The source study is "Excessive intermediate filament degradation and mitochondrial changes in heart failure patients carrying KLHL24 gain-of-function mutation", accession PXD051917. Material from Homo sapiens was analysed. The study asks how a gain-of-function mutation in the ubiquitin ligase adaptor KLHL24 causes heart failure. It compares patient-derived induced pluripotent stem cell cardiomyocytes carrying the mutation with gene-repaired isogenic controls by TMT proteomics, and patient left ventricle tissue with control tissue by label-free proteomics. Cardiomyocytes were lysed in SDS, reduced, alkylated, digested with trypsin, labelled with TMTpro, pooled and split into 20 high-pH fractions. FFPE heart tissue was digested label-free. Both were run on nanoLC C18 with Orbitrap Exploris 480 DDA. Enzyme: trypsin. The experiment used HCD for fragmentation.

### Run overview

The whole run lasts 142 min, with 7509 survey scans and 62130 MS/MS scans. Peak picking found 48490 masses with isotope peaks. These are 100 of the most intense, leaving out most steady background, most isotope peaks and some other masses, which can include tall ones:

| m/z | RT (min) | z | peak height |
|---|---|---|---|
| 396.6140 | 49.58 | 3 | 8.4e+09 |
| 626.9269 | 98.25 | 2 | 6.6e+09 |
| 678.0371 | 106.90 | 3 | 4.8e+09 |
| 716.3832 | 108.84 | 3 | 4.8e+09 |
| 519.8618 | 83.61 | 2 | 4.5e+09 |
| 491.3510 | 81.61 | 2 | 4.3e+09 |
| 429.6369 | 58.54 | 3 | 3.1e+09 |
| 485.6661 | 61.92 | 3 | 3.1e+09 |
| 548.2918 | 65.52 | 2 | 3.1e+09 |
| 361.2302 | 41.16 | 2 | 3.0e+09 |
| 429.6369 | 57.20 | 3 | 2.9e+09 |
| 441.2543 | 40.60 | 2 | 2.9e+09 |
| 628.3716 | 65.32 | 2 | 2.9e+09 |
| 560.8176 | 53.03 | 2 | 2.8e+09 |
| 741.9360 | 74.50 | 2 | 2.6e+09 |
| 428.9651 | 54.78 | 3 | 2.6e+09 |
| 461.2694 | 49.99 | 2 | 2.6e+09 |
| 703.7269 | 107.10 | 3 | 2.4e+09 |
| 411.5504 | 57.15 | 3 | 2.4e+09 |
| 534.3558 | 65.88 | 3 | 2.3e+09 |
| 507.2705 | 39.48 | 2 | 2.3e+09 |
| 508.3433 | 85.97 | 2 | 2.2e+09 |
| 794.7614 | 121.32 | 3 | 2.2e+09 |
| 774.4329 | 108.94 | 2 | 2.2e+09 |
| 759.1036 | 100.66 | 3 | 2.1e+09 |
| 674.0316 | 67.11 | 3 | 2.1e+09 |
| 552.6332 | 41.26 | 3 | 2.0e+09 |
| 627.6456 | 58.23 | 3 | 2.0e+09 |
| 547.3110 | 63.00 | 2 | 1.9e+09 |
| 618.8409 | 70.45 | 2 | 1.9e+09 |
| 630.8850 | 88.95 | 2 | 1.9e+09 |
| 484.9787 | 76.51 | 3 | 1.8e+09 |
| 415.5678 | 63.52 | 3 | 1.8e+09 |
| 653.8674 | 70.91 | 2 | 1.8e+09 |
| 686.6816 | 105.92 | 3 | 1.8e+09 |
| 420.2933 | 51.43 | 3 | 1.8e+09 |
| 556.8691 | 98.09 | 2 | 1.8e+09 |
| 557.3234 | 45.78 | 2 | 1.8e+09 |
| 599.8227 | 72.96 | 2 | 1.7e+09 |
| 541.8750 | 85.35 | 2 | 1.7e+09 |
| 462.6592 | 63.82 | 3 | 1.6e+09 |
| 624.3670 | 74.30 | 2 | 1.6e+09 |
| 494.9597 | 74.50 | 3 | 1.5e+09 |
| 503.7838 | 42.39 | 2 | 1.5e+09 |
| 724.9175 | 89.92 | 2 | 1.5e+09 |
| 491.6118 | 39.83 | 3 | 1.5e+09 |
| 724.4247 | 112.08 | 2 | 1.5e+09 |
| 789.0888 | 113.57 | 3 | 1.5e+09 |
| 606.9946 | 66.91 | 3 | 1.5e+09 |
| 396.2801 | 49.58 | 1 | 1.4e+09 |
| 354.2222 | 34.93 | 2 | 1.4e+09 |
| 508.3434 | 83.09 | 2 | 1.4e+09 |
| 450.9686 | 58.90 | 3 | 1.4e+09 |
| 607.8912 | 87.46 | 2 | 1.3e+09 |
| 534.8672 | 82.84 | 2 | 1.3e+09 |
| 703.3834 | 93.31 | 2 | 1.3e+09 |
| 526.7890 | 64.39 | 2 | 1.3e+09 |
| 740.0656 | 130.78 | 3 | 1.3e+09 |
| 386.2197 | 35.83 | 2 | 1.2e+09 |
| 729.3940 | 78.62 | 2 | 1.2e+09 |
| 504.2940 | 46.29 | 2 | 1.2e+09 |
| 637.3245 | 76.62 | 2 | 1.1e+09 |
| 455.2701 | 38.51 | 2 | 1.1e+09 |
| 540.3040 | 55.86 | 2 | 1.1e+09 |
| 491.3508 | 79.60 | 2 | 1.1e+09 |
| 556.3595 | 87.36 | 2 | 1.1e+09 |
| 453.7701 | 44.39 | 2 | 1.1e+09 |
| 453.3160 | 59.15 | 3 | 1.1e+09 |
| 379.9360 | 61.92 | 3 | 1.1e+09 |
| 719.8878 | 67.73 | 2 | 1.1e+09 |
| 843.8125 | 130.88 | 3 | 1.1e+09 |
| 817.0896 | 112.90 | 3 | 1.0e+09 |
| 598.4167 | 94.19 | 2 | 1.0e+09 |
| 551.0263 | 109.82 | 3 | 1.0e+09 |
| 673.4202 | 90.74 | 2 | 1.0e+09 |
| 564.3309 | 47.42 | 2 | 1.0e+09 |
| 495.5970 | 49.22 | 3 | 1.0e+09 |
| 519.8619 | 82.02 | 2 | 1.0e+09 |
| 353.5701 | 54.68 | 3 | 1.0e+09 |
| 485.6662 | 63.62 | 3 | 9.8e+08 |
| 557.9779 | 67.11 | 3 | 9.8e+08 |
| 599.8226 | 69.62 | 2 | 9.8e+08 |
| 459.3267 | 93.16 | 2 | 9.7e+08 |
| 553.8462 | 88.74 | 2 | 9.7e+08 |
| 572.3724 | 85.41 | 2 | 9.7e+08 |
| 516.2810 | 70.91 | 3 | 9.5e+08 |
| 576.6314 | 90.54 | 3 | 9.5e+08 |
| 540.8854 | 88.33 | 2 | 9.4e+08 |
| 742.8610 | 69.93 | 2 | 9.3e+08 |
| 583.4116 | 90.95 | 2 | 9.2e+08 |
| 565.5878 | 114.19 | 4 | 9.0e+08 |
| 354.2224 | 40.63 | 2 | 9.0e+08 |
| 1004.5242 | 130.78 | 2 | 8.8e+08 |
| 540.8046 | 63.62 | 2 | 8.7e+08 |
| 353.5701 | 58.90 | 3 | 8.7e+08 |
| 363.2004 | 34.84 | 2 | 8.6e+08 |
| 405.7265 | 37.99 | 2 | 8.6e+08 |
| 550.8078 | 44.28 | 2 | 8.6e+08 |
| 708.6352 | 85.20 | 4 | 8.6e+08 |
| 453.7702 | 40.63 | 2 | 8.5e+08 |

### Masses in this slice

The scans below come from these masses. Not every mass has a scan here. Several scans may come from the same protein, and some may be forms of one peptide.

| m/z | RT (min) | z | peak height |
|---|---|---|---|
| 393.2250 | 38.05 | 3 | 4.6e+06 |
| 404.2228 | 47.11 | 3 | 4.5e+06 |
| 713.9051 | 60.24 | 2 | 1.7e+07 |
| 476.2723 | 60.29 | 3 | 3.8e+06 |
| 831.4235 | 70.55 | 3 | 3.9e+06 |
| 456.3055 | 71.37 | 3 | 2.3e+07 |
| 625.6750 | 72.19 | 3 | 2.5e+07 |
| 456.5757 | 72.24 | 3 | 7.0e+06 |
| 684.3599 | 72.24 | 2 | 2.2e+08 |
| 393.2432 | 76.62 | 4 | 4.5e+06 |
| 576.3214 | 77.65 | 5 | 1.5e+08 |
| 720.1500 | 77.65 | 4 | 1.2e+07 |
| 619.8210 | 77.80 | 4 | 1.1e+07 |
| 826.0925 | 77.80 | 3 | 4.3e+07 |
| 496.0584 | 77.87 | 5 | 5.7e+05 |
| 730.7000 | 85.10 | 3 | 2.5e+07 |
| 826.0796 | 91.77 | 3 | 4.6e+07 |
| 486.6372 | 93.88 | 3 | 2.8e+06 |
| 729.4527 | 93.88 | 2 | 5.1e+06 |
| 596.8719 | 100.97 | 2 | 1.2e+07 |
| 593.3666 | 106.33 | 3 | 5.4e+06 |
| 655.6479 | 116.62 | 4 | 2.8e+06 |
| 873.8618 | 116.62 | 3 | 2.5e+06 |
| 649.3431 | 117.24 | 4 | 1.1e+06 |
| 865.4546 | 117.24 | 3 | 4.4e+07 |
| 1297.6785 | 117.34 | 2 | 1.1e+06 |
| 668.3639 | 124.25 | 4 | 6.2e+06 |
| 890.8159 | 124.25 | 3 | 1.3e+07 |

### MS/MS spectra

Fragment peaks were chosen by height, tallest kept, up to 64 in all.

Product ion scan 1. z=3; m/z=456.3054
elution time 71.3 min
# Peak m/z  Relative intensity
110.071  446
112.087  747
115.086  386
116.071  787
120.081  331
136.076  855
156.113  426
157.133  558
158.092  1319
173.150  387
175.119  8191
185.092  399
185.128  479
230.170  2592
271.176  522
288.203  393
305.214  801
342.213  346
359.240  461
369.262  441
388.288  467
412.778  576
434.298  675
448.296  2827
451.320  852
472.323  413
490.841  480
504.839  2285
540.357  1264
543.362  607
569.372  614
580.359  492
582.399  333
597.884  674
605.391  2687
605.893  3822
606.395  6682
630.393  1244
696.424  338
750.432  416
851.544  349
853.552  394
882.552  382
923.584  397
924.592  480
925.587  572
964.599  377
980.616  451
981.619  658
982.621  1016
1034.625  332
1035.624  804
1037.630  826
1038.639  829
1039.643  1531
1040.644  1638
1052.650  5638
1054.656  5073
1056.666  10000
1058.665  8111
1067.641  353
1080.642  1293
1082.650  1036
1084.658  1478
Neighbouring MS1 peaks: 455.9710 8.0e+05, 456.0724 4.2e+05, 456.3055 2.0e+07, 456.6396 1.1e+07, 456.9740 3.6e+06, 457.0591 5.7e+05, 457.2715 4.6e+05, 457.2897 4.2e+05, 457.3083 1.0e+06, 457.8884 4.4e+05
Peak assignments:
m/z 175.119: y1 +R
m/z 288.203: y2 +L
m/z 359.240: y3 +A
m/z 472.323: y4 +L
m/z 543.362: y5 +A
m/z 630.393: y6 +S
m/z 369.262: b1++ +(+304.21)-K(+304.21)
m/z 412.778: b2++ +S
m/z 448.296: b3++ +A
m/z 504.839: b4++ +L
m/z 540.357: b5++ +A
m/z 158.092: y1-NH3
m/z 271.176: y2-NH3
m/z 342.213: y3-NH3
m/z 112.087: immonium R-NH3
m/z 305.214: cleaved tag
Shortlist:
#1 (+304.21)-K(+304.21)SALALR (confidence 99%)
From: PALM2-AKAP2 fusion protein (PALM2AKAP2, Q9Y2D5)

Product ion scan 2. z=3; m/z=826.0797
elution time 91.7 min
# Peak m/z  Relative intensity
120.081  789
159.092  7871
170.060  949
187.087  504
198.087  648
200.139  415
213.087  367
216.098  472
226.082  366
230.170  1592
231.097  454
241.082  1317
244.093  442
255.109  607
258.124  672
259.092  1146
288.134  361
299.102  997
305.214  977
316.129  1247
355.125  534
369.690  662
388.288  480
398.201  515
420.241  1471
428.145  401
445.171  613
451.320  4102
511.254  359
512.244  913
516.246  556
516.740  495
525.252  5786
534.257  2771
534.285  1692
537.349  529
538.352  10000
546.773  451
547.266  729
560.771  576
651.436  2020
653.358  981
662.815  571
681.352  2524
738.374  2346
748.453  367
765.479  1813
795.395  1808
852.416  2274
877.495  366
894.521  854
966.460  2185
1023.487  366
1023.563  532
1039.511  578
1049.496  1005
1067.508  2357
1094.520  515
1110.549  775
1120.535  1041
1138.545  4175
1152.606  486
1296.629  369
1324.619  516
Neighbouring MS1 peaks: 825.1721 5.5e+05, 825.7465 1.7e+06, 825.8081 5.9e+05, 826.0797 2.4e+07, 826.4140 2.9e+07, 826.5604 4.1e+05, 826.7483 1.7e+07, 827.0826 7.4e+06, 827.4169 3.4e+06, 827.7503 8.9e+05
Peak assignments:
m/z 451.320: y1 +K(+304.21)
m/z 538.352: y2 +S
m/z 651.436: y3 +L
m/z 765.479: y4 +N
m/z 894.521: y5 +E
m/z 1023.563: y6 +E
m/z 1152.606: y7 +E
m/z 420.241: b1 +(+304.21)-D
m/z 534.285: b2 +N
m/z 681.352: b3 +F
m/z 738.374: b4 +G
m/z 795.395: b5 +G
m/z 852.416: b6 +G
m/z 966.460: b7 +N
m/z 1067.508: b8 +T
m/z 1138.545: b9 +A
m/z 1324.619: b10 +W
m/z 748.453: y4-NH3
m/z 877.495: y5-NH3
m/z 1049.496: b8-H2O
m/z 1120.535: b9-H2O
m/z 653.358: a3
m/z 1039.511: a8
m/z 1110.549: a9
m/z 1296.629: a10
m/z 198.087: NT-H2O internal
m/z 216.098: NT internal
m/z 226.082: EN-H2O internal
m/z 231.097: EE-CO internal
m/z 241.082: EE-H2O internal
m/z 244.093: EN internal
m/z 258.124: AW internal
m/z 259.092: EE internal
m/z 288.134: WE-CO internal
m/z 316.129: WE internal
m/z 445.171: WEE internal
m/z 120.081: immonium F
m/z 159.092: immonium W
m/z 305.214: cleaved tag
Shortlist:
#1 (+304.21)-DNFGGGNTAWEEENLSK(+304.21) (confidence 99%)
From: Protein disulfide isomerase CRELD1 (CRELD1, Q96HD1)

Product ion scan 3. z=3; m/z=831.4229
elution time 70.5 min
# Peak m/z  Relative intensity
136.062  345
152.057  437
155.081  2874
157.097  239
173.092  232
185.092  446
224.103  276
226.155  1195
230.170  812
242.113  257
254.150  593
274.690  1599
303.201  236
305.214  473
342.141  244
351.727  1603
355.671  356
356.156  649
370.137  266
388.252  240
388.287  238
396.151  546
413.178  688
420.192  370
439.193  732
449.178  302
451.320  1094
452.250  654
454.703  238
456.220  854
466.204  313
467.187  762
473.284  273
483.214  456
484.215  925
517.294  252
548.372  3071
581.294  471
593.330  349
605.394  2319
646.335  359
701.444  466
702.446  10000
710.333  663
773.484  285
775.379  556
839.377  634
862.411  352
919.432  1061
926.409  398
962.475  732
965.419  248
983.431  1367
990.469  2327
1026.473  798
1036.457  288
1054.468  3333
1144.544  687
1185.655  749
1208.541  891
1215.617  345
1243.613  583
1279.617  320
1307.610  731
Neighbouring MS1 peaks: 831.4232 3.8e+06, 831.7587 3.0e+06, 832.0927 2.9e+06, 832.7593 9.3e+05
Peak assignments:
m/z 451.320: y1 +K(+304.21)
m/z 548.372: y2 +P
m/z 274.690: y2++
m/z 605.394: y3 +G
m/z 303.201: y3++
m/z 702.446: y4 +P
m/z 351.727: y4++
m/z 773.484: y5 +A
m/z 1185.655: y10
m/z 593.330: y10++
m/z 452.250: b1 +(+304.21)-M(+15.99)
m/z 581.294: b2 +E
m/z 710.333: b3 +E
m/z 839.377: b4 +E
m/z 926.409: b5 +S
m/z 983.431: b6 +G
m/z 1054.468: b7 +A
m/z 1208.541: b9 +PG
m/z 1307.610: b10 +V
m/z 517.294: b2-CH4SO
m/z 646.335: b3-CH4SO
m/z 775.379: b4-CH4SO
m/z 862.411: b5-CH4SO
m/z 919.432: b6-CH4SO
m/z 965.419: b6-H2O
m/z 990.469: b7-CH4SO
m/z 1036.457: b7-H2O
m/z 1144.544: b9-CH4SO
m/z 1243.613: b10-CH4SO
m/z 1026.473: a7
m/z 1279.617: a10
m/z 155.081: PG internal
m/z 157.097: GV internal
m/z 185.092: PS internal
m/z 224.103: PSG-H2O internal
m/z 242.113: PSG internal
m/z 254.150: PGV internal
m/z 356.156: PSGN internal
m/z 413.178: PSGNG internal
m/z 484.215: PSGNGA internal
m/z 305.214: cleaved tag
Shortlist:
#1 (+304.21)-M(+15.99)EEESGAPGVPSGNGAPGPK(+304.21) (confidence 99%)
From: Heterogeneous nuclear ribonucleoprotein M (HNRNPM, P52272)

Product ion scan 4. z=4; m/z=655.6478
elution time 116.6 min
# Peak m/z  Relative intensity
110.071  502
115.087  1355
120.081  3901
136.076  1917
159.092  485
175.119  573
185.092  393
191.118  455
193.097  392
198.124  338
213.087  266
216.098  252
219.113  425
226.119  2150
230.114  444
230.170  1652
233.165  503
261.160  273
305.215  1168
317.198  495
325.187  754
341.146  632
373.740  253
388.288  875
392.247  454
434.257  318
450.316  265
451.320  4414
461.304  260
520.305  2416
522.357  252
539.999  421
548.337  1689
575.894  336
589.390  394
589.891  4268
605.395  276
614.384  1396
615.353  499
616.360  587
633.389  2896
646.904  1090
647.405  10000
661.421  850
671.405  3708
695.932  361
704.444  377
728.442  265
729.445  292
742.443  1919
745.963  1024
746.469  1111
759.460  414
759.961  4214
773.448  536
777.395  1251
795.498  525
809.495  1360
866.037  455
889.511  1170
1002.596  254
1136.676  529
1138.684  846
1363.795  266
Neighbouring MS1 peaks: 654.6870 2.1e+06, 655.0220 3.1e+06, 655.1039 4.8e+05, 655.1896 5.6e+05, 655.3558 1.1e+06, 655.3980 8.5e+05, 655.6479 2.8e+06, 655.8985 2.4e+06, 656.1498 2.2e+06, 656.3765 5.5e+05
Peak assignments:
m/z 451.320: y1 +K(+304.21)
m/z 614.384: y2 +Y
m/z 671.405: y3 +G
m/z 742.443: y4 +A
m/z 889.511: y5 +F
m/z 1002.596: y6 +L
m/z 392.247: b1 +(+304.21)-S
m/z 520.305: b2 +Q
m/z 633.389: b3 +L
m/z 746.469: b4 +L
m/z 589.891: b5++ +K(+304.21)
m/z 647.405: b6++ +D
m/z 695.932: b7++ +P
m/z 759.961: b8++ +Q
m/z 809.495: b9++ +V
m/z 866.037: b10++ +L
m/z 616.360: b3-NH3
m/z 729.445: b4-NH3
m/z 605.395: a3
m/z 185.092: DP-CO internal
m/z 191.118: FA-CO internal
m/z 198.124: PQ-CO internal
m/z 213.087: DP internal
m/z 219.113: FA internal
m/z 226.119: PQ internal
m/z 233.165: LF-CO internal
m/z 261.160: LF internal
m/z 325.187: PQV internal
m/z 341.146: DPQ internal
m/z 548.337: K(+304.21)D internal
m/z 661.421: LK(+304.21)D internal
m/z 773.448: K(+304.21)DPQ internal
m/z 120.081: immonium F
m/z 136.076: immonium Y
m/z 305.215: cleaved tag
Shortlist:
#1 (+304.21)-SQLLK(+304.21)DPQVLFAGYK(+304.21) (confidence 99%)
From: DNA-directed RNA polymerase II subunit RPB11-a (POLR2J, P52435) (or a close relative)

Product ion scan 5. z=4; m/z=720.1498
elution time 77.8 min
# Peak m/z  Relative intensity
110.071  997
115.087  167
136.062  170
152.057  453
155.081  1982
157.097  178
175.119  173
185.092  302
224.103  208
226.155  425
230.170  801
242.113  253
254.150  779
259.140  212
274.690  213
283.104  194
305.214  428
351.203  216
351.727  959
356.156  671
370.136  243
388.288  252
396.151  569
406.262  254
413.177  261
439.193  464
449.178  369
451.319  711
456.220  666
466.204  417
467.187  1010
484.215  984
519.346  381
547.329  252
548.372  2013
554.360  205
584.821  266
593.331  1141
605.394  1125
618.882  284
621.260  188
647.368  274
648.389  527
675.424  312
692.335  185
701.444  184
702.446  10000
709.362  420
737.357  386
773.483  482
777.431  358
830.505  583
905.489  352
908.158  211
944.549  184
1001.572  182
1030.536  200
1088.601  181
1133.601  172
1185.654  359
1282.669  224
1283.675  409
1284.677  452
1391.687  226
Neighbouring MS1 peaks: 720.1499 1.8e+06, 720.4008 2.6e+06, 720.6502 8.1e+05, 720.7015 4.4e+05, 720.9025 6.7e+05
Peak assignments:
m/z 451.319: y1 +K(+304.21)
m/z 554.360: y4++ +SHK(+304.21)
m/z 618.882: y5++ +E
m/z 675.424: y6++ +L
m/z 406.262: b1 +(+304.21)-T
m/z 519.346: b2 +I
m/z 648.389: b3 +E
m/z 777.431: b4 +E
m/z 905.489: b5 +Q
m/z 1133.601: b7 +LD
m/z 1391.687: b9 +EE
m/z 110.071: immonium H
m/z 305.214: cleaved tag
Shortlist:
#1 (+304.21)-TIEEQLDEEHLESHK(+304.21)K(+304.21) (confidence 90%)
From: PALM2-AKAP2 fusion protein (PALM2AKAP2, Q9Y2D5)

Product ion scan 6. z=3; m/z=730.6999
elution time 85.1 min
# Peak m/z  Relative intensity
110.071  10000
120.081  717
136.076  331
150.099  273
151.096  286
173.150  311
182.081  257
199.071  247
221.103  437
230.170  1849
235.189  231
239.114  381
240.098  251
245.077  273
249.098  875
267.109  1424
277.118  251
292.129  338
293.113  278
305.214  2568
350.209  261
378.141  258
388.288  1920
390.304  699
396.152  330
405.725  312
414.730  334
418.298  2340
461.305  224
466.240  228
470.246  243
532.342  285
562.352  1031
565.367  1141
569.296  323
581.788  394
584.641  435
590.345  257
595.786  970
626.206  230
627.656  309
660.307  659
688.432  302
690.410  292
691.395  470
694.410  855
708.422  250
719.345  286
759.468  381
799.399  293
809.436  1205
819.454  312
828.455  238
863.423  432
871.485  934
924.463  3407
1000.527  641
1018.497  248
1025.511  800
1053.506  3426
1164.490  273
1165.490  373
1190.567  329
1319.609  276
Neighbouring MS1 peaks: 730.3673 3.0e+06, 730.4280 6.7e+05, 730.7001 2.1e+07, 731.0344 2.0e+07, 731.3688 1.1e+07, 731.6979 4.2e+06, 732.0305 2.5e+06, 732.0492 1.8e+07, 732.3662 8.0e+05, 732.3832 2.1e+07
Peak assignments:
m/z 182.081: y1 +Y
m/z 871.485: y4 +K(+304.21)EQ
m/z 1000.527: y5 +E
m/z 569.296: y6++ +H
m/z 418.298: b1 +(+304.21)-L
m/z 565.367: b2 +F
m/z 694.410: b3 +E
m/z 809.436: b4 +D
m/z 924.463: b5 +D
m/z 1053.506: b6 +E
m/z 1190.567: b7 +H
m/z 595.786: b7++
m/z 1319.609: b8 +E
m/z 660.307: b8++
m/z 292.129: y2-H2O
m/z 293.113: y2-NH3
m/z 390.304: a1
m/z 1025.511: a6
m/z 239.114: EH-CO internal
m/z 245.077: ED internal
m/z 249.098: EH-H2O internal
m/z 267.109: EH internal
m/z 277.118: FE internal
m/z 378.141: EHE-H2O internal
m/z 396.152: EHE internal
m/z 562.352: EK(+304.21) internal
m/z 690.410: K(+304.21)EQ internal
m/z 691.395: EK(+304.21)E internal
m/z 819.454: EK(+304.21)EQ internal
m/z 828.455: EHEK(+304.21) internal
m/z 110.071: immonium H
m/z 120.081: immonium F
m/z 136.076: immonium Y
m/z 305.214: cleaved tag
Shortlist:
#1 (+304.21)-LFEDDEHEK(+304.21)EQY (confidence 99%)
From: PALM2-AKAP2 fusion protein (PALM2AKAP2, Q9Y2D5)

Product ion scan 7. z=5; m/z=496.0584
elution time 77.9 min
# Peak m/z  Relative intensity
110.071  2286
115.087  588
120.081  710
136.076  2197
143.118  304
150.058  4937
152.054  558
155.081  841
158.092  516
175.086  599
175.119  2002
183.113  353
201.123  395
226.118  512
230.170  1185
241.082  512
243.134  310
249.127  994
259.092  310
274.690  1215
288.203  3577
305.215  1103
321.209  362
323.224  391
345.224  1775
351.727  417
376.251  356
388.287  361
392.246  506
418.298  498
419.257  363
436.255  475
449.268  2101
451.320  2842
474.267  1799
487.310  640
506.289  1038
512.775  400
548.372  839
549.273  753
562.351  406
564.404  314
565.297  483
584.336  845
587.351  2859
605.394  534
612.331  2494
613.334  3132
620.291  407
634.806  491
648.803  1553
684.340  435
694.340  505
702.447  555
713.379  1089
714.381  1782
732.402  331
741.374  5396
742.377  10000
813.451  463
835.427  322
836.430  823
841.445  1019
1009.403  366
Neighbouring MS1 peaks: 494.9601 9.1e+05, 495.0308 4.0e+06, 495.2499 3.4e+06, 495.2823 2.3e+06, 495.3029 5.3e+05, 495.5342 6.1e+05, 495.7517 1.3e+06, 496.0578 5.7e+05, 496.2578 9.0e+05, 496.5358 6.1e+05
Against scan 3, this peptide measures about 15.99 Da lighter. The peaks in common include that scan's y1, y2, y2++, y3, y4 and y4++. Moved by the same mass: scan 3's b1 to 436.255, b2 to 565.297, b3 to 694.340.
Peak assignments:
m/z 451.320: y1 +K(+304.21)
m/z 548.372: y2 +P
m/z 274.690: y2++
m/z 605.394: y3 +G
m/z 702.447: y4 +P
m/z 351.727: y4++
m/z 436.255: b1 +(+304.21)-M
m/z 565.297: b2 +E
m/z 694.340: b3 +E
m/z 305.215: cleaved tag
Shortlist:
#1 (+304.21)-MEEESGAPGVPSGNGAPGPK(+304.21) (confidence 90%)
From: Heterogeneous nuclear ribonucleoprotein M (HNRNPM, P52272)

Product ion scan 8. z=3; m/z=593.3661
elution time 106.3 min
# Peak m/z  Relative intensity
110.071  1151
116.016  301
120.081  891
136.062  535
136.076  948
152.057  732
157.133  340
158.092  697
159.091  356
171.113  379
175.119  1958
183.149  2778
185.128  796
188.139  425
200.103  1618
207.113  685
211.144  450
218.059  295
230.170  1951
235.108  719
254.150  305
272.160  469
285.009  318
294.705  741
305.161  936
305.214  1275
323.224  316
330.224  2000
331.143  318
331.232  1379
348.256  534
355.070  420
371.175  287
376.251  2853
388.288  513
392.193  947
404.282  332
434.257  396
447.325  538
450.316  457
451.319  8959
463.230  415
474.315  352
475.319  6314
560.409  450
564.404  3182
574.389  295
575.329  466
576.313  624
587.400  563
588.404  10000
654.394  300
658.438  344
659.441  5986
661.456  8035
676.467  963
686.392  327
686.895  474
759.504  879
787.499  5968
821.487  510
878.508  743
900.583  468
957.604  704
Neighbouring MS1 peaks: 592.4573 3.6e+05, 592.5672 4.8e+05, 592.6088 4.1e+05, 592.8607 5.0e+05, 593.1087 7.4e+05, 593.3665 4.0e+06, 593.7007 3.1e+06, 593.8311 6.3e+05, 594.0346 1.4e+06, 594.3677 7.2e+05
Peak assignments:
m/z 451.319: y1 +K(+304.21)
m/z 564.404: y2 +I
m/z 661.456: y3 +P
m/z 331.232: y3++
m/z 821.487: y4 +C(+57.02)
m/z 878.508: y5 +G
m/z 376.251: b1 +(+304.21)-A
m/z 475.319: b2 +V
m/z 588.404: b3 +L
m/z 659.441: b4 +A
m/z 787.499: b5 +Q
m/z 900.583: b6 +L
m/z 957.604: b7 +G
m/z 348.256: a1
m/z 447.325: a2
m/z 560.409: a3
m/z 759.504: a5
m/z 157.133: LA-CO internal
m/z 171.113: LG internal
m/z 183.149: PI-CO internal
m/z 185.128: LA internal
m/z 200.103: AQ internal
m/z 211.144: PI internal
m/z 218.059: GC(+57.02) internal
m/z 331.143: LGC(+57.02) internal
m/z 371.175: C(+57.02)PI internal
m/z 305.214: cleaved tag
Shortlist:
#1 (+304.21)-AVLAQLGC(+57.02)PIK(+304.21) (confidence 99%)
From: NLR family member X1 (NLRX1, Q86UT6)

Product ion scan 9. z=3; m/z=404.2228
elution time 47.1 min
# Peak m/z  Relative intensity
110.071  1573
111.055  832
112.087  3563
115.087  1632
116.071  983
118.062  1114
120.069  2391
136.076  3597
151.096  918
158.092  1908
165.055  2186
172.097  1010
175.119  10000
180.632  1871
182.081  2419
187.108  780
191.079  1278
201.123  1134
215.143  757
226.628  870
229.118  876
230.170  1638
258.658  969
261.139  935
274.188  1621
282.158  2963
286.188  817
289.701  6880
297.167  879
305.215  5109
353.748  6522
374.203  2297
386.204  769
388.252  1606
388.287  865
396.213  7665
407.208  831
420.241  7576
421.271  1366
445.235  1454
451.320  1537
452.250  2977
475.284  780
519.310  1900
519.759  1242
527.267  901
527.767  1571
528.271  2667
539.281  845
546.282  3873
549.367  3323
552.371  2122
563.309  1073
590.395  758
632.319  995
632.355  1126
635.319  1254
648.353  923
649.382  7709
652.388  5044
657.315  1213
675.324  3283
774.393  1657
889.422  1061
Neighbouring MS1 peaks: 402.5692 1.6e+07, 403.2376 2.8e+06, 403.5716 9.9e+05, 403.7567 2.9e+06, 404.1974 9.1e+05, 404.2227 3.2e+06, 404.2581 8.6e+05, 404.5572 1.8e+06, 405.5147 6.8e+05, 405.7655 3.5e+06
Peak assignments:
m/z 175.119: y1 +R
m/z 563.309: y4 +TMR
m/z 282.158: y4++
m/z 396.213: y6++ +VE
m/z 420.241: b1 +(+304.21)-D
m/z 519.310: b2 +V
m/z 648.353: b3 +E
m/z 158.092: y1-NH3
m/z 445.235: y3-NH3
m/z 546.282: y4-NH3
m/z 675.324: y5-NH3
m/z 774.393: y6-NH3
m/z 112.087: immonium R-NH3
m/z 305.215: cleaved tag
Shortlist:
#1 (+304.21)-DVETMRR (confidence 98%)
From: Importin subunit alpha-4 (KPNA3, O00505)

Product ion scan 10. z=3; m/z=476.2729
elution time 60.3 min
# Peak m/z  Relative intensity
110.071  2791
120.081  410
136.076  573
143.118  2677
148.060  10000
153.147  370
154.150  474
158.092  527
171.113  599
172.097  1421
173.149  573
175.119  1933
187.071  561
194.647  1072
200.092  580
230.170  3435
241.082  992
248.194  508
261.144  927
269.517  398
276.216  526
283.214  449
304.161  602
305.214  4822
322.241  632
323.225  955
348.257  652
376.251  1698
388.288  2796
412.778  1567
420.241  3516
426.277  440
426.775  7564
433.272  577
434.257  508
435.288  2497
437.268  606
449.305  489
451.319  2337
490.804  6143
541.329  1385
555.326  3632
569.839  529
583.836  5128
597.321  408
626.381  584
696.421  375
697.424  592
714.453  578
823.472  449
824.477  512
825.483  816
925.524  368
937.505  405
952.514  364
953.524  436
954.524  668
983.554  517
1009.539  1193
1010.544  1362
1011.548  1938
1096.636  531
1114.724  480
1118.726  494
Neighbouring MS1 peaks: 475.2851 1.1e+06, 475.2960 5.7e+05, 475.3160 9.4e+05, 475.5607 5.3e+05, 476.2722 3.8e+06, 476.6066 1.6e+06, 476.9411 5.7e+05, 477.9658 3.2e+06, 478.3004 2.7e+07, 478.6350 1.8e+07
Peak assignments:
m/z 148.060: y1 +E
m/z 261.144: y2 +I
m/z 420.241: b1 +(+304.21)-D
m/z 426.775: b2++ +K(+304.21)
m/z 490.804: b3++ +Q
m/z 555.326: b4++ +E
m/z 583.836: b5++ +G
m/z 305.214: cleaved tag
Shortlist:
#1 (+304.21)-DK(+304.21)QEGIE (confidence 90%)
From: DNA-directed RNA polymerase II subunit RPB11-a (POLR2J, P52435)

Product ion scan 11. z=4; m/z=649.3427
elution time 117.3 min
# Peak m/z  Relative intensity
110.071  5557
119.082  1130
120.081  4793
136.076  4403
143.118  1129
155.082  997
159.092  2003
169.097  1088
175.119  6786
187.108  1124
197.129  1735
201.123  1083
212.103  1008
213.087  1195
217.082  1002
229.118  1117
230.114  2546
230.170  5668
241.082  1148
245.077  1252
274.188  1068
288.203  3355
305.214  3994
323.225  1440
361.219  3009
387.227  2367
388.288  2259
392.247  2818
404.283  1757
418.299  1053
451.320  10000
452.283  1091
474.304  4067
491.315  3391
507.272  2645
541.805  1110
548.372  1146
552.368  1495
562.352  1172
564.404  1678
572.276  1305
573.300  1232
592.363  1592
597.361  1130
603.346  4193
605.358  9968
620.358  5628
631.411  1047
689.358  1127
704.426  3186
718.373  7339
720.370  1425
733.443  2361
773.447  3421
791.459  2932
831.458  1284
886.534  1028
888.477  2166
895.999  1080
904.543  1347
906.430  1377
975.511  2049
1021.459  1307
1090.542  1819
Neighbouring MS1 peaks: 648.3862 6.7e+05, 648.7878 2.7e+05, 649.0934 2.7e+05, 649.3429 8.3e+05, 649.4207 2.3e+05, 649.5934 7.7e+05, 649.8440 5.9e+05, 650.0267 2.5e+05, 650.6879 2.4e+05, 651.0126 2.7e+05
Peak assignments:
m/z 175.119: y1 +R
m/z 274.188: y2 +V
m/z 361.219: y3 +S
m/z 474.304: y4 +L
m/z 603.346: y5 +E
m/z 718.373: y6 +D
m/z 831.458: y7 +L
m/z 888.477: y8 +G
m/z 975.511: y9 +S
m/z 1090.542: y10 +D
m/z 392.247: b1 +(+304.21)-S
m/z 491.315: b2 +V
m/z 605.358: b3 +N
m/z 704.426: b4 +V
m/z 791.459: b5 +S
m/z 904.543: b6 +L
m/z 773.447: b5-H2O
m/z 886.534: b6-H2O
m/z 305.214: cleaved tag
Shortlist:
#1 (+304.21)-SVNVSLTQEELDSGLDELSVR (confidence 99%)
From: PALM2-AKAP2 fusion protein (PALM2AKAP2, Q9Y2D5)

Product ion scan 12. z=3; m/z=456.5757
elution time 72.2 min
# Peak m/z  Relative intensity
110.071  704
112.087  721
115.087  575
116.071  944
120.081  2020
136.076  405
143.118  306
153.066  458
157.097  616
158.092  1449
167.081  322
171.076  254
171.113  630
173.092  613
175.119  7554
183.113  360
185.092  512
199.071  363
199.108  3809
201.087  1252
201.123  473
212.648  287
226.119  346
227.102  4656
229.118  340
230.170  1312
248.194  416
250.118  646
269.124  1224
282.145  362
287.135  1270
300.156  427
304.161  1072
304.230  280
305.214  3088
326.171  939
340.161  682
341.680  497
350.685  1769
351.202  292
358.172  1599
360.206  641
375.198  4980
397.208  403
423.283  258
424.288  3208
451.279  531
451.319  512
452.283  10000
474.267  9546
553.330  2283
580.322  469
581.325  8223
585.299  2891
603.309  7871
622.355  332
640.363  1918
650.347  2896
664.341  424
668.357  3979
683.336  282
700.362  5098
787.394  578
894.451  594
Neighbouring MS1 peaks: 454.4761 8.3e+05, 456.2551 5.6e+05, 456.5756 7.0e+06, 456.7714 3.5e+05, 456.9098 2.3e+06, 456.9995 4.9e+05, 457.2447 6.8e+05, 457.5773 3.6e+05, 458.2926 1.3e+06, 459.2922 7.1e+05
Peak assignments:
m/z 175.119: y1 +R
m/z 304.161: y2 +E
m/z 375.198: y3 +A
m/z 474.267: y4 +V
m/z 603.309: y5 +E
m/z 700.362: y6 +P
m/z 350.685: y6++
m/z 787.394: y7 +S
m/z 452.283: b1 +(+304.21)-F
m/z 581.325: b2 +E
m/z 668.357: b3 +S
m/z 894.451: b5 +PE
m/z 158.092: y1-NH3
m/z 287.135: y2-NH3
m/z 358.172: y3-NH3
m/z 585.299: y5-H2O
m/z 683.336: y6-NH3
m/z 341.680: y6-H2O++
m/z 650.347: b3-H2O
m/z 424.288: a1
m/z 553.330: a2
m/z 640.363: a3
m/z 143.118: VA-CO internal
m/z 157.097: SP-CO internal
m/z 167.081: SP-H2O internal
m/z 171.113: VA internal
m/z 173.092: AE-CO internal
m/z 185.092: SP internal
m/z 199.108: PE-CO internal
m/z 201.087: AE internal
m/z 201.123: EV-CO internal
m/z 227.102: PE internal
m/z 229.118: EV internal
m/z 282.145: EVA-H2O internal
m/z 300.156: EVA internal
m/z 326.171: PEV internal
m/z 397.208: PEVA internal
m/z 112.087: immonium R-NH3
m/z 120.081: immonium F
m/z 305.214: cleaved tag
Shortlist:
#1 (+304.21)-FESPEVAER (confidence 99%)
From: Heterogeneous nuclear ribonucleoprotein M (HNRNPM, P52272)

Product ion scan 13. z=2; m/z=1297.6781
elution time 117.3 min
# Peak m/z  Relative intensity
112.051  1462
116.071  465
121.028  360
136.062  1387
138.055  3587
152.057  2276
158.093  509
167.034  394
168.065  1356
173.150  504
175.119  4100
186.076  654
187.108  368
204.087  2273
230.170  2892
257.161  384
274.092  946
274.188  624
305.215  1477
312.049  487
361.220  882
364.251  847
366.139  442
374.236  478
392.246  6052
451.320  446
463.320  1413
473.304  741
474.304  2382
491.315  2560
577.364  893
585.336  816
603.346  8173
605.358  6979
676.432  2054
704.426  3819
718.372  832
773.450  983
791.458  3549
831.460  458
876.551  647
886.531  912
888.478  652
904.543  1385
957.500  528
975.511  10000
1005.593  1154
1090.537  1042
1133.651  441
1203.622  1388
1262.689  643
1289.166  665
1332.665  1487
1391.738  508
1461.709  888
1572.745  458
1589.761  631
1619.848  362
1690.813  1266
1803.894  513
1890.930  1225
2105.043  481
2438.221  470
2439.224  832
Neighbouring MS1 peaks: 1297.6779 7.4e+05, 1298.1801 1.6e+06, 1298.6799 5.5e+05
Same neutral mass as scan 11, at another charge and at about the same time. Shared peaks include scan 11's y3, y4, y5, y6, y7, y8, y9 and y10.
Peak assignments:
m/z 175.119: y1 +R
m/z 274.188: y2 +V
m/z 361.220: y3 +S
m/z 474.304: y4 +L
m/z 603.346: y5 +E
m/z 718.372: y6 +D
m/z 831.460: y7 +L
m/z 888.478: y8 +G
m/z 975.511: y9 +S
m/z 1090.537: y10 +D
m/z 1203.622: y11 +L
m/z 1332.665: y12 +E
m/z 1461.709: y13 +E
m/z 1589.761: y14 +Q
m/z 1690.813: y15 +T
m/z 1803.894: y16 +L
m/z 1890.930: y17 +S
m/z 392.246: b1 +(+304.21)-S
m/z 491.315: b2 +V
m/z 605.358: b3 +N
m/z 704.426: b4 +V
m/z 791.458: b5 +S
m/z 904.543: b6 +L
m/z 1005.593: b7 +T
m/z 1133.651: b8 +Q
m/z 1262.689: b9 +E
m/z 1391.738: b10 +E
m/z 1619.848: b12 +LD
m/z 158.093: y1-NH3
m/z 257.161: y2-NH3
m/z 585.336: y5-H2O
m/z 957.500: y9-H2O
m/z 1572.745: y14-NH3
m/z 473.304: b2-H2O
m/z 773.450: b5-H2O
m/z 886.531: b6-H2O
m/z 364.251: a1
m/z 463.320: a2
m/z 577.364: a3
m/z 676.432: a4
m/z 876.551: a6
m/z 1289.166: precursor-NH3++
m/z 187.108: VS internal
m/z 305.215: cleaved tag
Shortlist:
#1 (+304.21)-SVNVSLTQEELDSGLDELSVR (confidence 99%)
From: PALM2-AKAP2 fusion protein (PALM2AKAP2, Q9Y2D5)

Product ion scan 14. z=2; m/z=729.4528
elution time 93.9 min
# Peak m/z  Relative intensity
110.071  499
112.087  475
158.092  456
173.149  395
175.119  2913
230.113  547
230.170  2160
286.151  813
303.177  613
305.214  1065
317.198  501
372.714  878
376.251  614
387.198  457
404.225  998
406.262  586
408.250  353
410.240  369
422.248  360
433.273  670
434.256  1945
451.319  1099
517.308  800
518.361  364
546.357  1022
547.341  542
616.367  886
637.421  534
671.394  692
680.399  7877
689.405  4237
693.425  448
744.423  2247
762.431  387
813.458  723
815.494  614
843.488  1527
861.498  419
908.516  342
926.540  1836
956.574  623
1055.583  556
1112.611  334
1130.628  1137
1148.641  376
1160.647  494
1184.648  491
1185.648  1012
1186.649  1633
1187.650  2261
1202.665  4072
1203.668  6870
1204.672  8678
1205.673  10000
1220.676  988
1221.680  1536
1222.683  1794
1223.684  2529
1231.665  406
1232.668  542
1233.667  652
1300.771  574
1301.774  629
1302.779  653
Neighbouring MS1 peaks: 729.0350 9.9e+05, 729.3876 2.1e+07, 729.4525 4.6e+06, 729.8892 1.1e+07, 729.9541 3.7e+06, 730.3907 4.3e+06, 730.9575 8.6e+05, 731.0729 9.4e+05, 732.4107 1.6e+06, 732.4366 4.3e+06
Peak assignments:
m/z 451.319: y1 +K(+304.21)
m/z 637.421: y3 +SV
m/z 376.251: b1 +(+304.21)-A
m/z 433.273: b2 +G
m/z 546.357: b3 +I
m/z 693.425: b4 +F
m/z 908.516: b6 +QS
m/z 518.361: a3
m/z 305.214: cleaved tag
Shortlist:
#1 (+304.21)-AGIFQSVK(+304.21) (confidence 90%)
From: Cytochrome c oxidase subunit 6C (COX6C, P09669)

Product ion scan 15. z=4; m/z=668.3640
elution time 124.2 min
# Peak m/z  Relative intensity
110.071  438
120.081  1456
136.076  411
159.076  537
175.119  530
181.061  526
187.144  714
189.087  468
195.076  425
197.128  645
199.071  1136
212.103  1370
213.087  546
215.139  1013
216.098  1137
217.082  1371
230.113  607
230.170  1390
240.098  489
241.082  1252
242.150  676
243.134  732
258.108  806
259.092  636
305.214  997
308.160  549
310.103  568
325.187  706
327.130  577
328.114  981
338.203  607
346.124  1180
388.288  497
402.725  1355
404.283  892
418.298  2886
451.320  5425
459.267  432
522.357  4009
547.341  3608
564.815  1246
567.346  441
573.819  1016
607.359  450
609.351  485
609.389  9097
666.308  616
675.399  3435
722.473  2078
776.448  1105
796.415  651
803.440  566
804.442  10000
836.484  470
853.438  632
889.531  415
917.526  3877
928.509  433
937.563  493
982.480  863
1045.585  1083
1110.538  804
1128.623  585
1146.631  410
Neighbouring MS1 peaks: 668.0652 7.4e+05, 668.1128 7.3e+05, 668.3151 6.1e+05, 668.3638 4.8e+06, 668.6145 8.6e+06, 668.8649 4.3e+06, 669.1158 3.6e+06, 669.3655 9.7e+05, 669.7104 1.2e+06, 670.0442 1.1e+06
Peak assignments:
m/z 451.320: y1 +K(+304.21)
m/z 522.357: y2 +A
m/z 609.389: y3 +S
m/z 722.473: y4 +I
m/z 937.563: y6 +SQ
m/z 418.298: b1 +(+304.21)-L
m/z 547.341: b2 +E
m/z 675.399: b3 +Q
m/z 804.442: b4 +E
m/z 917.526: b5 +I
m/z 1045.585: b6 +Q
m/z 1146.631: b7 +T
m/z 1128.623: b7-H2O
m/z 776.448: a4
m/z 889.531: a5
m/z 159.076: SA internal
m/z 187.144: TL-CO internal
m/z 189.087: ES-CO internal
m/z 197.128: TL-H2O internal
m/z 199.071: ES-H2O internal
m/z 212.103: QT-H2O internal
m/z 215.139: TL internal
m/z 216.098: SQ internal
m/z 217.082: ES internal
m/z 230.113: QT internal
m/z 240.098: EQ-H2O internal
m/z 241.082: EE-H2O internal
m/z 242.150: IQ internal
m/z 243.134: EI internal
m/z 258.108: EQ internal
m/z 259.092: EE internal
m/z 328.114: ESE-H2O internal
m/z 346.124: ESE internal
m/z 305.214: cleaved tag
Shortlist:
#1 (+304.21)-LEQEIQTLESEESQISAK(+304.21) (confidence 99%)
From: PALM2-AKAP2 fusion protein (PALM2AKAP2, Q9Y2D5)

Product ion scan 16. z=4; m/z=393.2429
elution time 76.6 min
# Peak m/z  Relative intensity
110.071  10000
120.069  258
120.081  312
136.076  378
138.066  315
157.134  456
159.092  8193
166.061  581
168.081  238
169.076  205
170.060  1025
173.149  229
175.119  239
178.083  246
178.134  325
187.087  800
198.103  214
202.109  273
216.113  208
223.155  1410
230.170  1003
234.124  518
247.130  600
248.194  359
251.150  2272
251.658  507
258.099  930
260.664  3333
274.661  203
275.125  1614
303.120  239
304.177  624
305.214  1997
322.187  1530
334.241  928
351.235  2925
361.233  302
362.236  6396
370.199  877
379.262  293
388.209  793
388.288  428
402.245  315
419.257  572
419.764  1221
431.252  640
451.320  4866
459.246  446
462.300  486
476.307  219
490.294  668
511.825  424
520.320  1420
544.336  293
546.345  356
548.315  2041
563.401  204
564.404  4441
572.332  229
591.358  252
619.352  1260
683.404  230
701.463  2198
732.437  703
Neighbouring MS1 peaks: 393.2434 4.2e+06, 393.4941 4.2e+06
Peak assignments:
m/z 451.320: y1 +K(+304.21)
m/z 564.404: y2 +L
m/z 701.463: y3 +H
m/z 351.235: y3++
m/z 419.764: y4++ +H
m/z 476.307: y5++ +L
m/z 511.825: y6++ +A
m/z 362.236: b1 +(+304.21)-G
m/z 548.315: b2 +W
m/z 619.352: b3 +A
m/z 732.437: b4 +L
m/z 334.241: a1
m/z 520.320: a2
m/z 591.358: a3
m/z 223.155: LH-CO internal
m/z 247.130: HH-CO internal
m/z 251.150: LH internal
m/z 275.125: HH internal
m/z 322.187: ALH internal
m/z 388.209: LHH internal
m/z 459.246: ALHH internal
m/z 110.071: immonium H
m/z 159.092: immonium W
m/z 305.214: cleaved tag
Shortlist:
#1 (+304.21)-GWALHHLK(+304.21) (confidence 99%)
From: Protein disulfide isomerase CRELD1 (CRELD1, Q96HD1)

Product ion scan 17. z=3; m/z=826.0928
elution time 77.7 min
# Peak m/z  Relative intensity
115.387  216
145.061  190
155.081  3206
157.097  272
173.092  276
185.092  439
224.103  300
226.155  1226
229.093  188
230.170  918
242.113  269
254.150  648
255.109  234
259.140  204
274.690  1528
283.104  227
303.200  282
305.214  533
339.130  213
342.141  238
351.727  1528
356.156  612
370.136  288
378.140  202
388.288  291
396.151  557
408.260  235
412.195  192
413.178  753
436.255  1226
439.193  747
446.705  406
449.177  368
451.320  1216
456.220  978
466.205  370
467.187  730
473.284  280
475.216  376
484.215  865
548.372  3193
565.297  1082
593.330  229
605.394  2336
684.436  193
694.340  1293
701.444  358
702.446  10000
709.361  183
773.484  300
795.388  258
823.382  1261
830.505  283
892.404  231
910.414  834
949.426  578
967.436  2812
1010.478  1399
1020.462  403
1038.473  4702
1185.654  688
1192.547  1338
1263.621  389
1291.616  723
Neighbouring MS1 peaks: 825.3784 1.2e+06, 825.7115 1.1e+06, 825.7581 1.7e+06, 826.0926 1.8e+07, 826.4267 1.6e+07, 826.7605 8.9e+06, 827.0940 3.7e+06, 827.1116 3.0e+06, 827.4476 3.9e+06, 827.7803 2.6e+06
The same neutral mass as scan 7, in a different charge state and at about the same time. Shared peaks include that scan's b2, b3, y1, y2, y2++, y3, y4 and y4++.
Peak assignments:
m/z 451.320: y1 +K(+304.21)
m/z 548.372: y2 +P
m/z 274.690: y2++
m/z 605.394: y3 +G
m/z 303.200: y3++
m/z 702.446: y4 +P
m/z 351.727: y4++
m/z 773.484: y5 +A
m/z 830.505: y6 +G
m/z 1185.654: y10
m/z 593.330: y10++
m/z 436.255: b1 +(+304.21)-M
m/z 565.297: b2 +E
m/z 694.340: b3 +E
m/z 823.382: b4 +E
m/z 910.414: b5 +S
m/z 967.436: b6 +G
m/z 1038.473: b7 +A
m/z 1192.547: b9 +PG
m/z 1291.616: b10 +V
m/z 684.436: y4-H2O
m/z 892.404: b5-H2O
m/z 949.426: b6-H2O
m/z 1020.462: b7-H2O
m/z 408.260: a1
m/z 795.388: a4
m/z 1010.478: a7
m/z 1263.621: a10
m/z 145.061: SG internal
m/z 155.081: PG internal
m/z 157.097: GV internal
m/z 185.092: PS internal
m/z 224.103: PSG-H2O internal
m/z 229.093: GNG internal
m/z 242.113: PSG internal
m/z 254.150: PGV internal
m/z 356.156: PSGN internal
m/z 413.178: PSGNG internal
m/z 484.215: PSGNGA internal
m/z 305.214: cleaved tag
Shortlist:
#1 (+304.21)-MEEESGAPGVPSGNGAPGPK(+304.21) (confidence 99%)
From: Heterogeneous nuclear ribonucleoprotein M (HNRNPM, P52272)

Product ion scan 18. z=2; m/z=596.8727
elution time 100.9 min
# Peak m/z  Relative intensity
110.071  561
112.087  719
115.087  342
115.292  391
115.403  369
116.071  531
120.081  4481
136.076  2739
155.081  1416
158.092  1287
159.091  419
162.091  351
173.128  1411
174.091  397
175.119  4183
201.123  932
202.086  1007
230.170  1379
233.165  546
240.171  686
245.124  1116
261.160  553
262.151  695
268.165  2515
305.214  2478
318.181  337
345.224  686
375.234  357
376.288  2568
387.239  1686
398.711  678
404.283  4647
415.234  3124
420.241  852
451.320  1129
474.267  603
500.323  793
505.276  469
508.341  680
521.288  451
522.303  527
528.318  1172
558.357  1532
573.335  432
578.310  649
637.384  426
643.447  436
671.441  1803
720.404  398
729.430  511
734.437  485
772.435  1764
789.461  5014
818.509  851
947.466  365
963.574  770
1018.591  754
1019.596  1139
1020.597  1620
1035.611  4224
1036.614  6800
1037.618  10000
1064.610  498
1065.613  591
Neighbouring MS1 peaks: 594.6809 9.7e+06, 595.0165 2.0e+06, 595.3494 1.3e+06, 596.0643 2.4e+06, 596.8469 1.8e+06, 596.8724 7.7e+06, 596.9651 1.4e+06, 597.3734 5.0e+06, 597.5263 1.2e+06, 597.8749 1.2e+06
Peak assignments:
m/z 175.119: y1 +R
m/z 262.151: y2 +S
m/z 375.234: y3 +I
m/z 522.303: y4 +F
m/z 789.461: y7 +PGI
m/z 404.283: b1 +(+304.21)-V
m/z 558.357: b3 +PG
m/z 671.441: b4 +I
m/z 818.509: b5 +F
m/z 158.092: y1-NH3
m/z 245.124: y2-NH3
m/z 505.276: y4-NH3
m/z 772.435: y7-NH3
m/z 376.288: a1
m/z 643.447: a4
m/z 268.165: PGI internal
m/z 318.181: GIF internal
m/z 415.234: PGIF internal
m/z 528.318: PGIFI internal
m/z 112.087: immonium R-NH3
m/z 120.081: immonium F
m/z 305.214: cleaved tag
Shortlist:
#1 (+304.21)-VPGIFISR (confidence 99%)
From: Partitioning defective 6 homolog alpha (PARD6A, Q9NPB6) (or a close relative)

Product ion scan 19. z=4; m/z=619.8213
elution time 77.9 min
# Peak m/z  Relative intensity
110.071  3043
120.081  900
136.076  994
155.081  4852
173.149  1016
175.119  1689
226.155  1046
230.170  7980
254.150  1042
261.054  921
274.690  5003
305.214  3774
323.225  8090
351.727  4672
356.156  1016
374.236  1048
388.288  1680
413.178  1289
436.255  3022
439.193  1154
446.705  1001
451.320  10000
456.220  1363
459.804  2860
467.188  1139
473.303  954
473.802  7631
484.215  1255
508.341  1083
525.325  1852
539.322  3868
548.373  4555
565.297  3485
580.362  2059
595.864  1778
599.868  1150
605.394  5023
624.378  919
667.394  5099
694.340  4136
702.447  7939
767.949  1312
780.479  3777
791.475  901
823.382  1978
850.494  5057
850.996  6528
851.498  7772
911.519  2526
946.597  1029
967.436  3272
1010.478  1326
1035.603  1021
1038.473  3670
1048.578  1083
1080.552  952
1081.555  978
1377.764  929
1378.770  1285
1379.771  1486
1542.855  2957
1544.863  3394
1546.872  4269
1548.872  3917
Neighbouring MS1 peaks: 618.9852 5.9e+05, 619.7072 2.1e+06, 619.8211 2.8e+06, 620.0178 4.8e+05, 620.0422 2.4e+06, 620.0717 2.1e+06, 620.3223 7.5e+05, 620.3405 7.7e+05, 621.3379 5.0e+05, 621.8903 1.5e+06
Same neutral mass as scan 7, in a different charge state and at about the same time. The peaks in common include scan 7's b2, b3, y1, y2, y2++, y3, y4 and y4++.
Peak assignments:
m/z 451.320: y1 +K(+304.21)
m/z 548.373: y2 +P
m/z 274.690: y2++
m/z 605.394: y3 +G
m/z 702.447: y4 +P
m/z 351.727: y4++
m/z 436.255: b1 +(+304.21)-M
m/z 565.297: b2 +E
m/z 694.340: b3 +E
m/z 823.382: b4 +E
m/z 967.436: b6 +SG
m/z 1038.473: b7 +A
m/z 1010.478: a7
m/z 254.150: PGV internal
m/z 356.156: PSGN internal
m/z 413.178: PSGNG internal
m/z 484.215: PSGNGA internal
m/z 305.214: cleaved tag
Shortlist:
#1 (+304.21)-MEEESGAPGVPSGNGAPGPK(+304.21) (confidence 99%)
From: Heterogeneous nuclear ribonucleoprotein M (HNRNPM, P52272)

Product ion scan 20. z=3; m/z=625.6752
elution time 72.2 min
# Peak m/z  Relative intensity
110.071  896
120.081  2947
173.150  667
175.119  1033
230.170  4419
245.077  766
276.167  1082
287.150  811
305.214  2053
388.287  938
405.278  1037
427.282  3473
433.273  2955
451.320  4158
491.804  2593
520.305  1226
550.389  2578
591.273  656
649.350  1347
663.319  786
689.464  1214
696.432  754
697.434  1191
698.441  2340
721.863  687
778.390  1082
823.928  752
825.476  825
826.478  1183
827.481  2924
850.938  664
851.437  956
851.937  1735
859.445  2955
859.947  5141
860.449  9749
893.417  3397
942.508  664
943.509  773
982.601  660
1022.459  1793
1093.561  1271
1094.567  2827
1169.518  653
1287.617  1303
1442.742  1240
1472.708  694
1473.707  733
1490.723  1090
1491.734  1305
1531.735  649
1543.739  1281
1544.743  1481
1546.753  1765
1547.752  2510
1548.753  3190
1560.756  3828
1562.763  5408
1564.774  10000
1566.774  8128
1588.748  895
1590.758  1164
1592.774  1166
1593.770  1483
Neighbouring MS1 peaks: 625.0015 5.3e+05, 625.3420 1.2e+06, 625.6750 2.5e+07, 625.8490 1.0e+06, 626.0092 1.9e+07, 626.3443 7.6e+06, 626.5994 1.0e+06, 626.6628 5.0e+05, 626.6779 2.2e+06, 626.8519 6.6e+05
Peak assignments:
m/z 451.320: y1 +K(+304.21)
m/z 550.389: y2 +V
m/z 427.282: y4++ +FR
m/z 982.601: y5 +E
m/z 491.804: y5++
m/z 1442.742: y9
m/z 433.273: b1 +(+304.21)-Q
m/z 520.305: b2 +S
m/z 649.350: b3 +E
m/z 778.390: b4 +E
m/z 893.417: b5 +D
m/z 1022.459: b6 +E
m/z 1169.518: b7 +F
m/z 663.319: b8++ +R
m/z 689.464: y3-NH3
m/z 405.278: a1
m/z 120.081: immonium F
m/z 305.214: cleaved tag
Shortlist:
#1 (+304.21)-QSEEDEFRVK(+304.21) (confidence 99%)
From: PALM2-AKAP2 fusion protein (PALM2AKAP2, Q9Y2D5)

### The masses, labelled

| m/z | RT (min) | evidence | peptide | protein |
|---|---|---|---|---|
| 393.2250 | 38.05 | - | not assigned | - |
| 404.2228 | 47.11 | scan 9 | (+304.21)-DVETMRR | KPNA3 |
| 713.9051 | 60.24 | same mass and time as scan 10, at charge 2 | (+304.21)-DK(+304.21)QEGIE | POLR2J |
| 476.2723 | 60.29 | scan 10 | (+304.21)-DK(+304.21)QEGIE | POLR2J |
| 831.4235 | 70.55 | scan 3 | (+304.21)-M(+15.99)EEESGAPGVPSGNGAPGPK(+304.21) | HNRNPM |
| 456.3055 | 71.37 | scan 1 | (+304.21)-K(+304.21)SALALR | PALM2AKAP2 |
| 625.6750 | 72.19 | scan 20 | (+304.21)-QSEEDEFRVK(+304.21) | PALM2AKAP2 |
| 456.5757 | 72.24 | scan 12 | (+304.21)-FESPEVAER | HNRNPM |
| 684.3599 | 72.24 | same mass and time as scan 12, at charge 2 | (+304.21)-FESPEVAER | HNRNPM |
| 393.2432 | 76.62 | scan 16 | (+304.21)-GWALHHLK(+304.21) | CRELD1 |
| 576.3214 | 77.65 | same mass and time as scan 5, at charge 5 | (+304.21)-TIEEQLDEEHLESHK(+304.21)K(+304.21) | PALM2AKAP2 |
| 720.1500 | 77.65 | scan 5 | (+304.21)-TIEEQLDEEHLESHK(+304.21)K(+304.21) | PALM2AKAP2 |
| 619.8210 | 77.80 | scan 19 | (+304.21)-MEEESGAPGVPSGNGAPGPK(+304.21) | HNRNPM |
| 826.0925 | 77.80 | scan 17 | (+304.21)-MEEESGAPGVPSGNGAPGPK(+304.21) | HNRNPM |
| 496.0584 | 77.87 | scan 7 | (+304.21)-MEEESGAPGVPSGNGAPGPK(+304.21) | HNRNPM |
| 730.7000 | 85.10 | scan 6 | (+304.21)-LFEDDEHEK(+304.21)EQY | PALM2AKAP2 |
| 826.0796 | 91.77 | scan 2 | (+304.21)-DNFGGGNTAWEEENLSK(+304.21) | CRELD1 |
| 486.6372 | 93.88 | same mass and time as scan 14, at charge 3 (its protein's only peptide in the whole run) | (+304.21)-AGIFQSVK(+304.21) | COX6C (rests on one peptide) |
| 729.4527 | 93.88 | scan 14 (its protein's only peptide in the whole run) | (+304.21)-AGIFQSVK(+304.21) | COX6C (rests on one peptide) |
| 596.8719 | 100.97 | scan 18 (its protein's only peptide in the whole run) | (+304.21)-VPGIFISR | PARD6A (or a close relative) (rests on one peptide) |
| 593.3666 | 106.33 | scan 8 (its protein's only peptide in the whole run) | (+304.21)-AVLAQLGC(+57.02)PIK(+304.21) | NLRX1 (rests on one peptide) |
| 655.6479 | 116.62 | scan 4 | (+304.21)-SQLLK(+304.21)DPQVLFAGYK(+304.21) | POLR2J (or a close relative) |
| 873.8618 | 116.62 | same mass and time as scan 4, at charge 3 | (+304.21)-SQLLK(+304.21)DPQVLFAGYK(+304.21) | POLR2J (or a close relative) |
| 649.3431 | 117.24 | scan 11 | (+304.21)-SVNVSLTQEELDSGLDELSVR | PALM2AKAP2 |
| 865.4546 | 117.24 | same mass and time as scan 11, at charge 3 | (+304.21)-SVNVSLTQEELDSGLDELSVR | PALM2AKAP2 |
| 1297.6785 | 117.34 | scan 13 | (+304.21)-SVNVSLTQEELDSGLDELSVR | PALM2AKAP2 |
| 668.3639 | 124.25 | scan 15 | (+304.21)-LEQEIQTLESEESQISAK(+304.21) | PALM2AKAP2 |
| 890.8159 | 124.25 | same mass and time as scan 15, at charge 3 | (+304.21)-LEQEIQTLESEESQISAK(+304.21) | PALM2AKAP2 |

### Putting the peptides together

- Scans 1, 5, 6, 11, 13, 15 and 20: 6 peptides of PALM2-AKAP2 fusion protein (PALM2AKAP2, Q9Y2D5). These scans cover residues 69-78, 87-104, 424-435, 480-495, 692-712 and 1082-1088 of its 1103 residues.
- Scans 2 and 16: 2 peptides of Protein disulfide isomerase CRELD1 (CRELD1, Q96HD1). These scans cover residues 66-82 and 235-242 of its 420 residues.
- Scans 3, 7, 12, 17 and 19: 2 peptides of Heterogeneous nuclear ribonucleoprotein M (HNRNPM, P52272). These scans cover residues 18-37 and 699-707 of its 730 residues.
- Scans 4 and 10: 2 peptides of DNA-directed RNA polymerase II subunit RPB11-a (POLR2J, P52435). These scans cover residues 48-62 and 111-117 of its 117 residues. 1 of the peptides could also come from a close relative.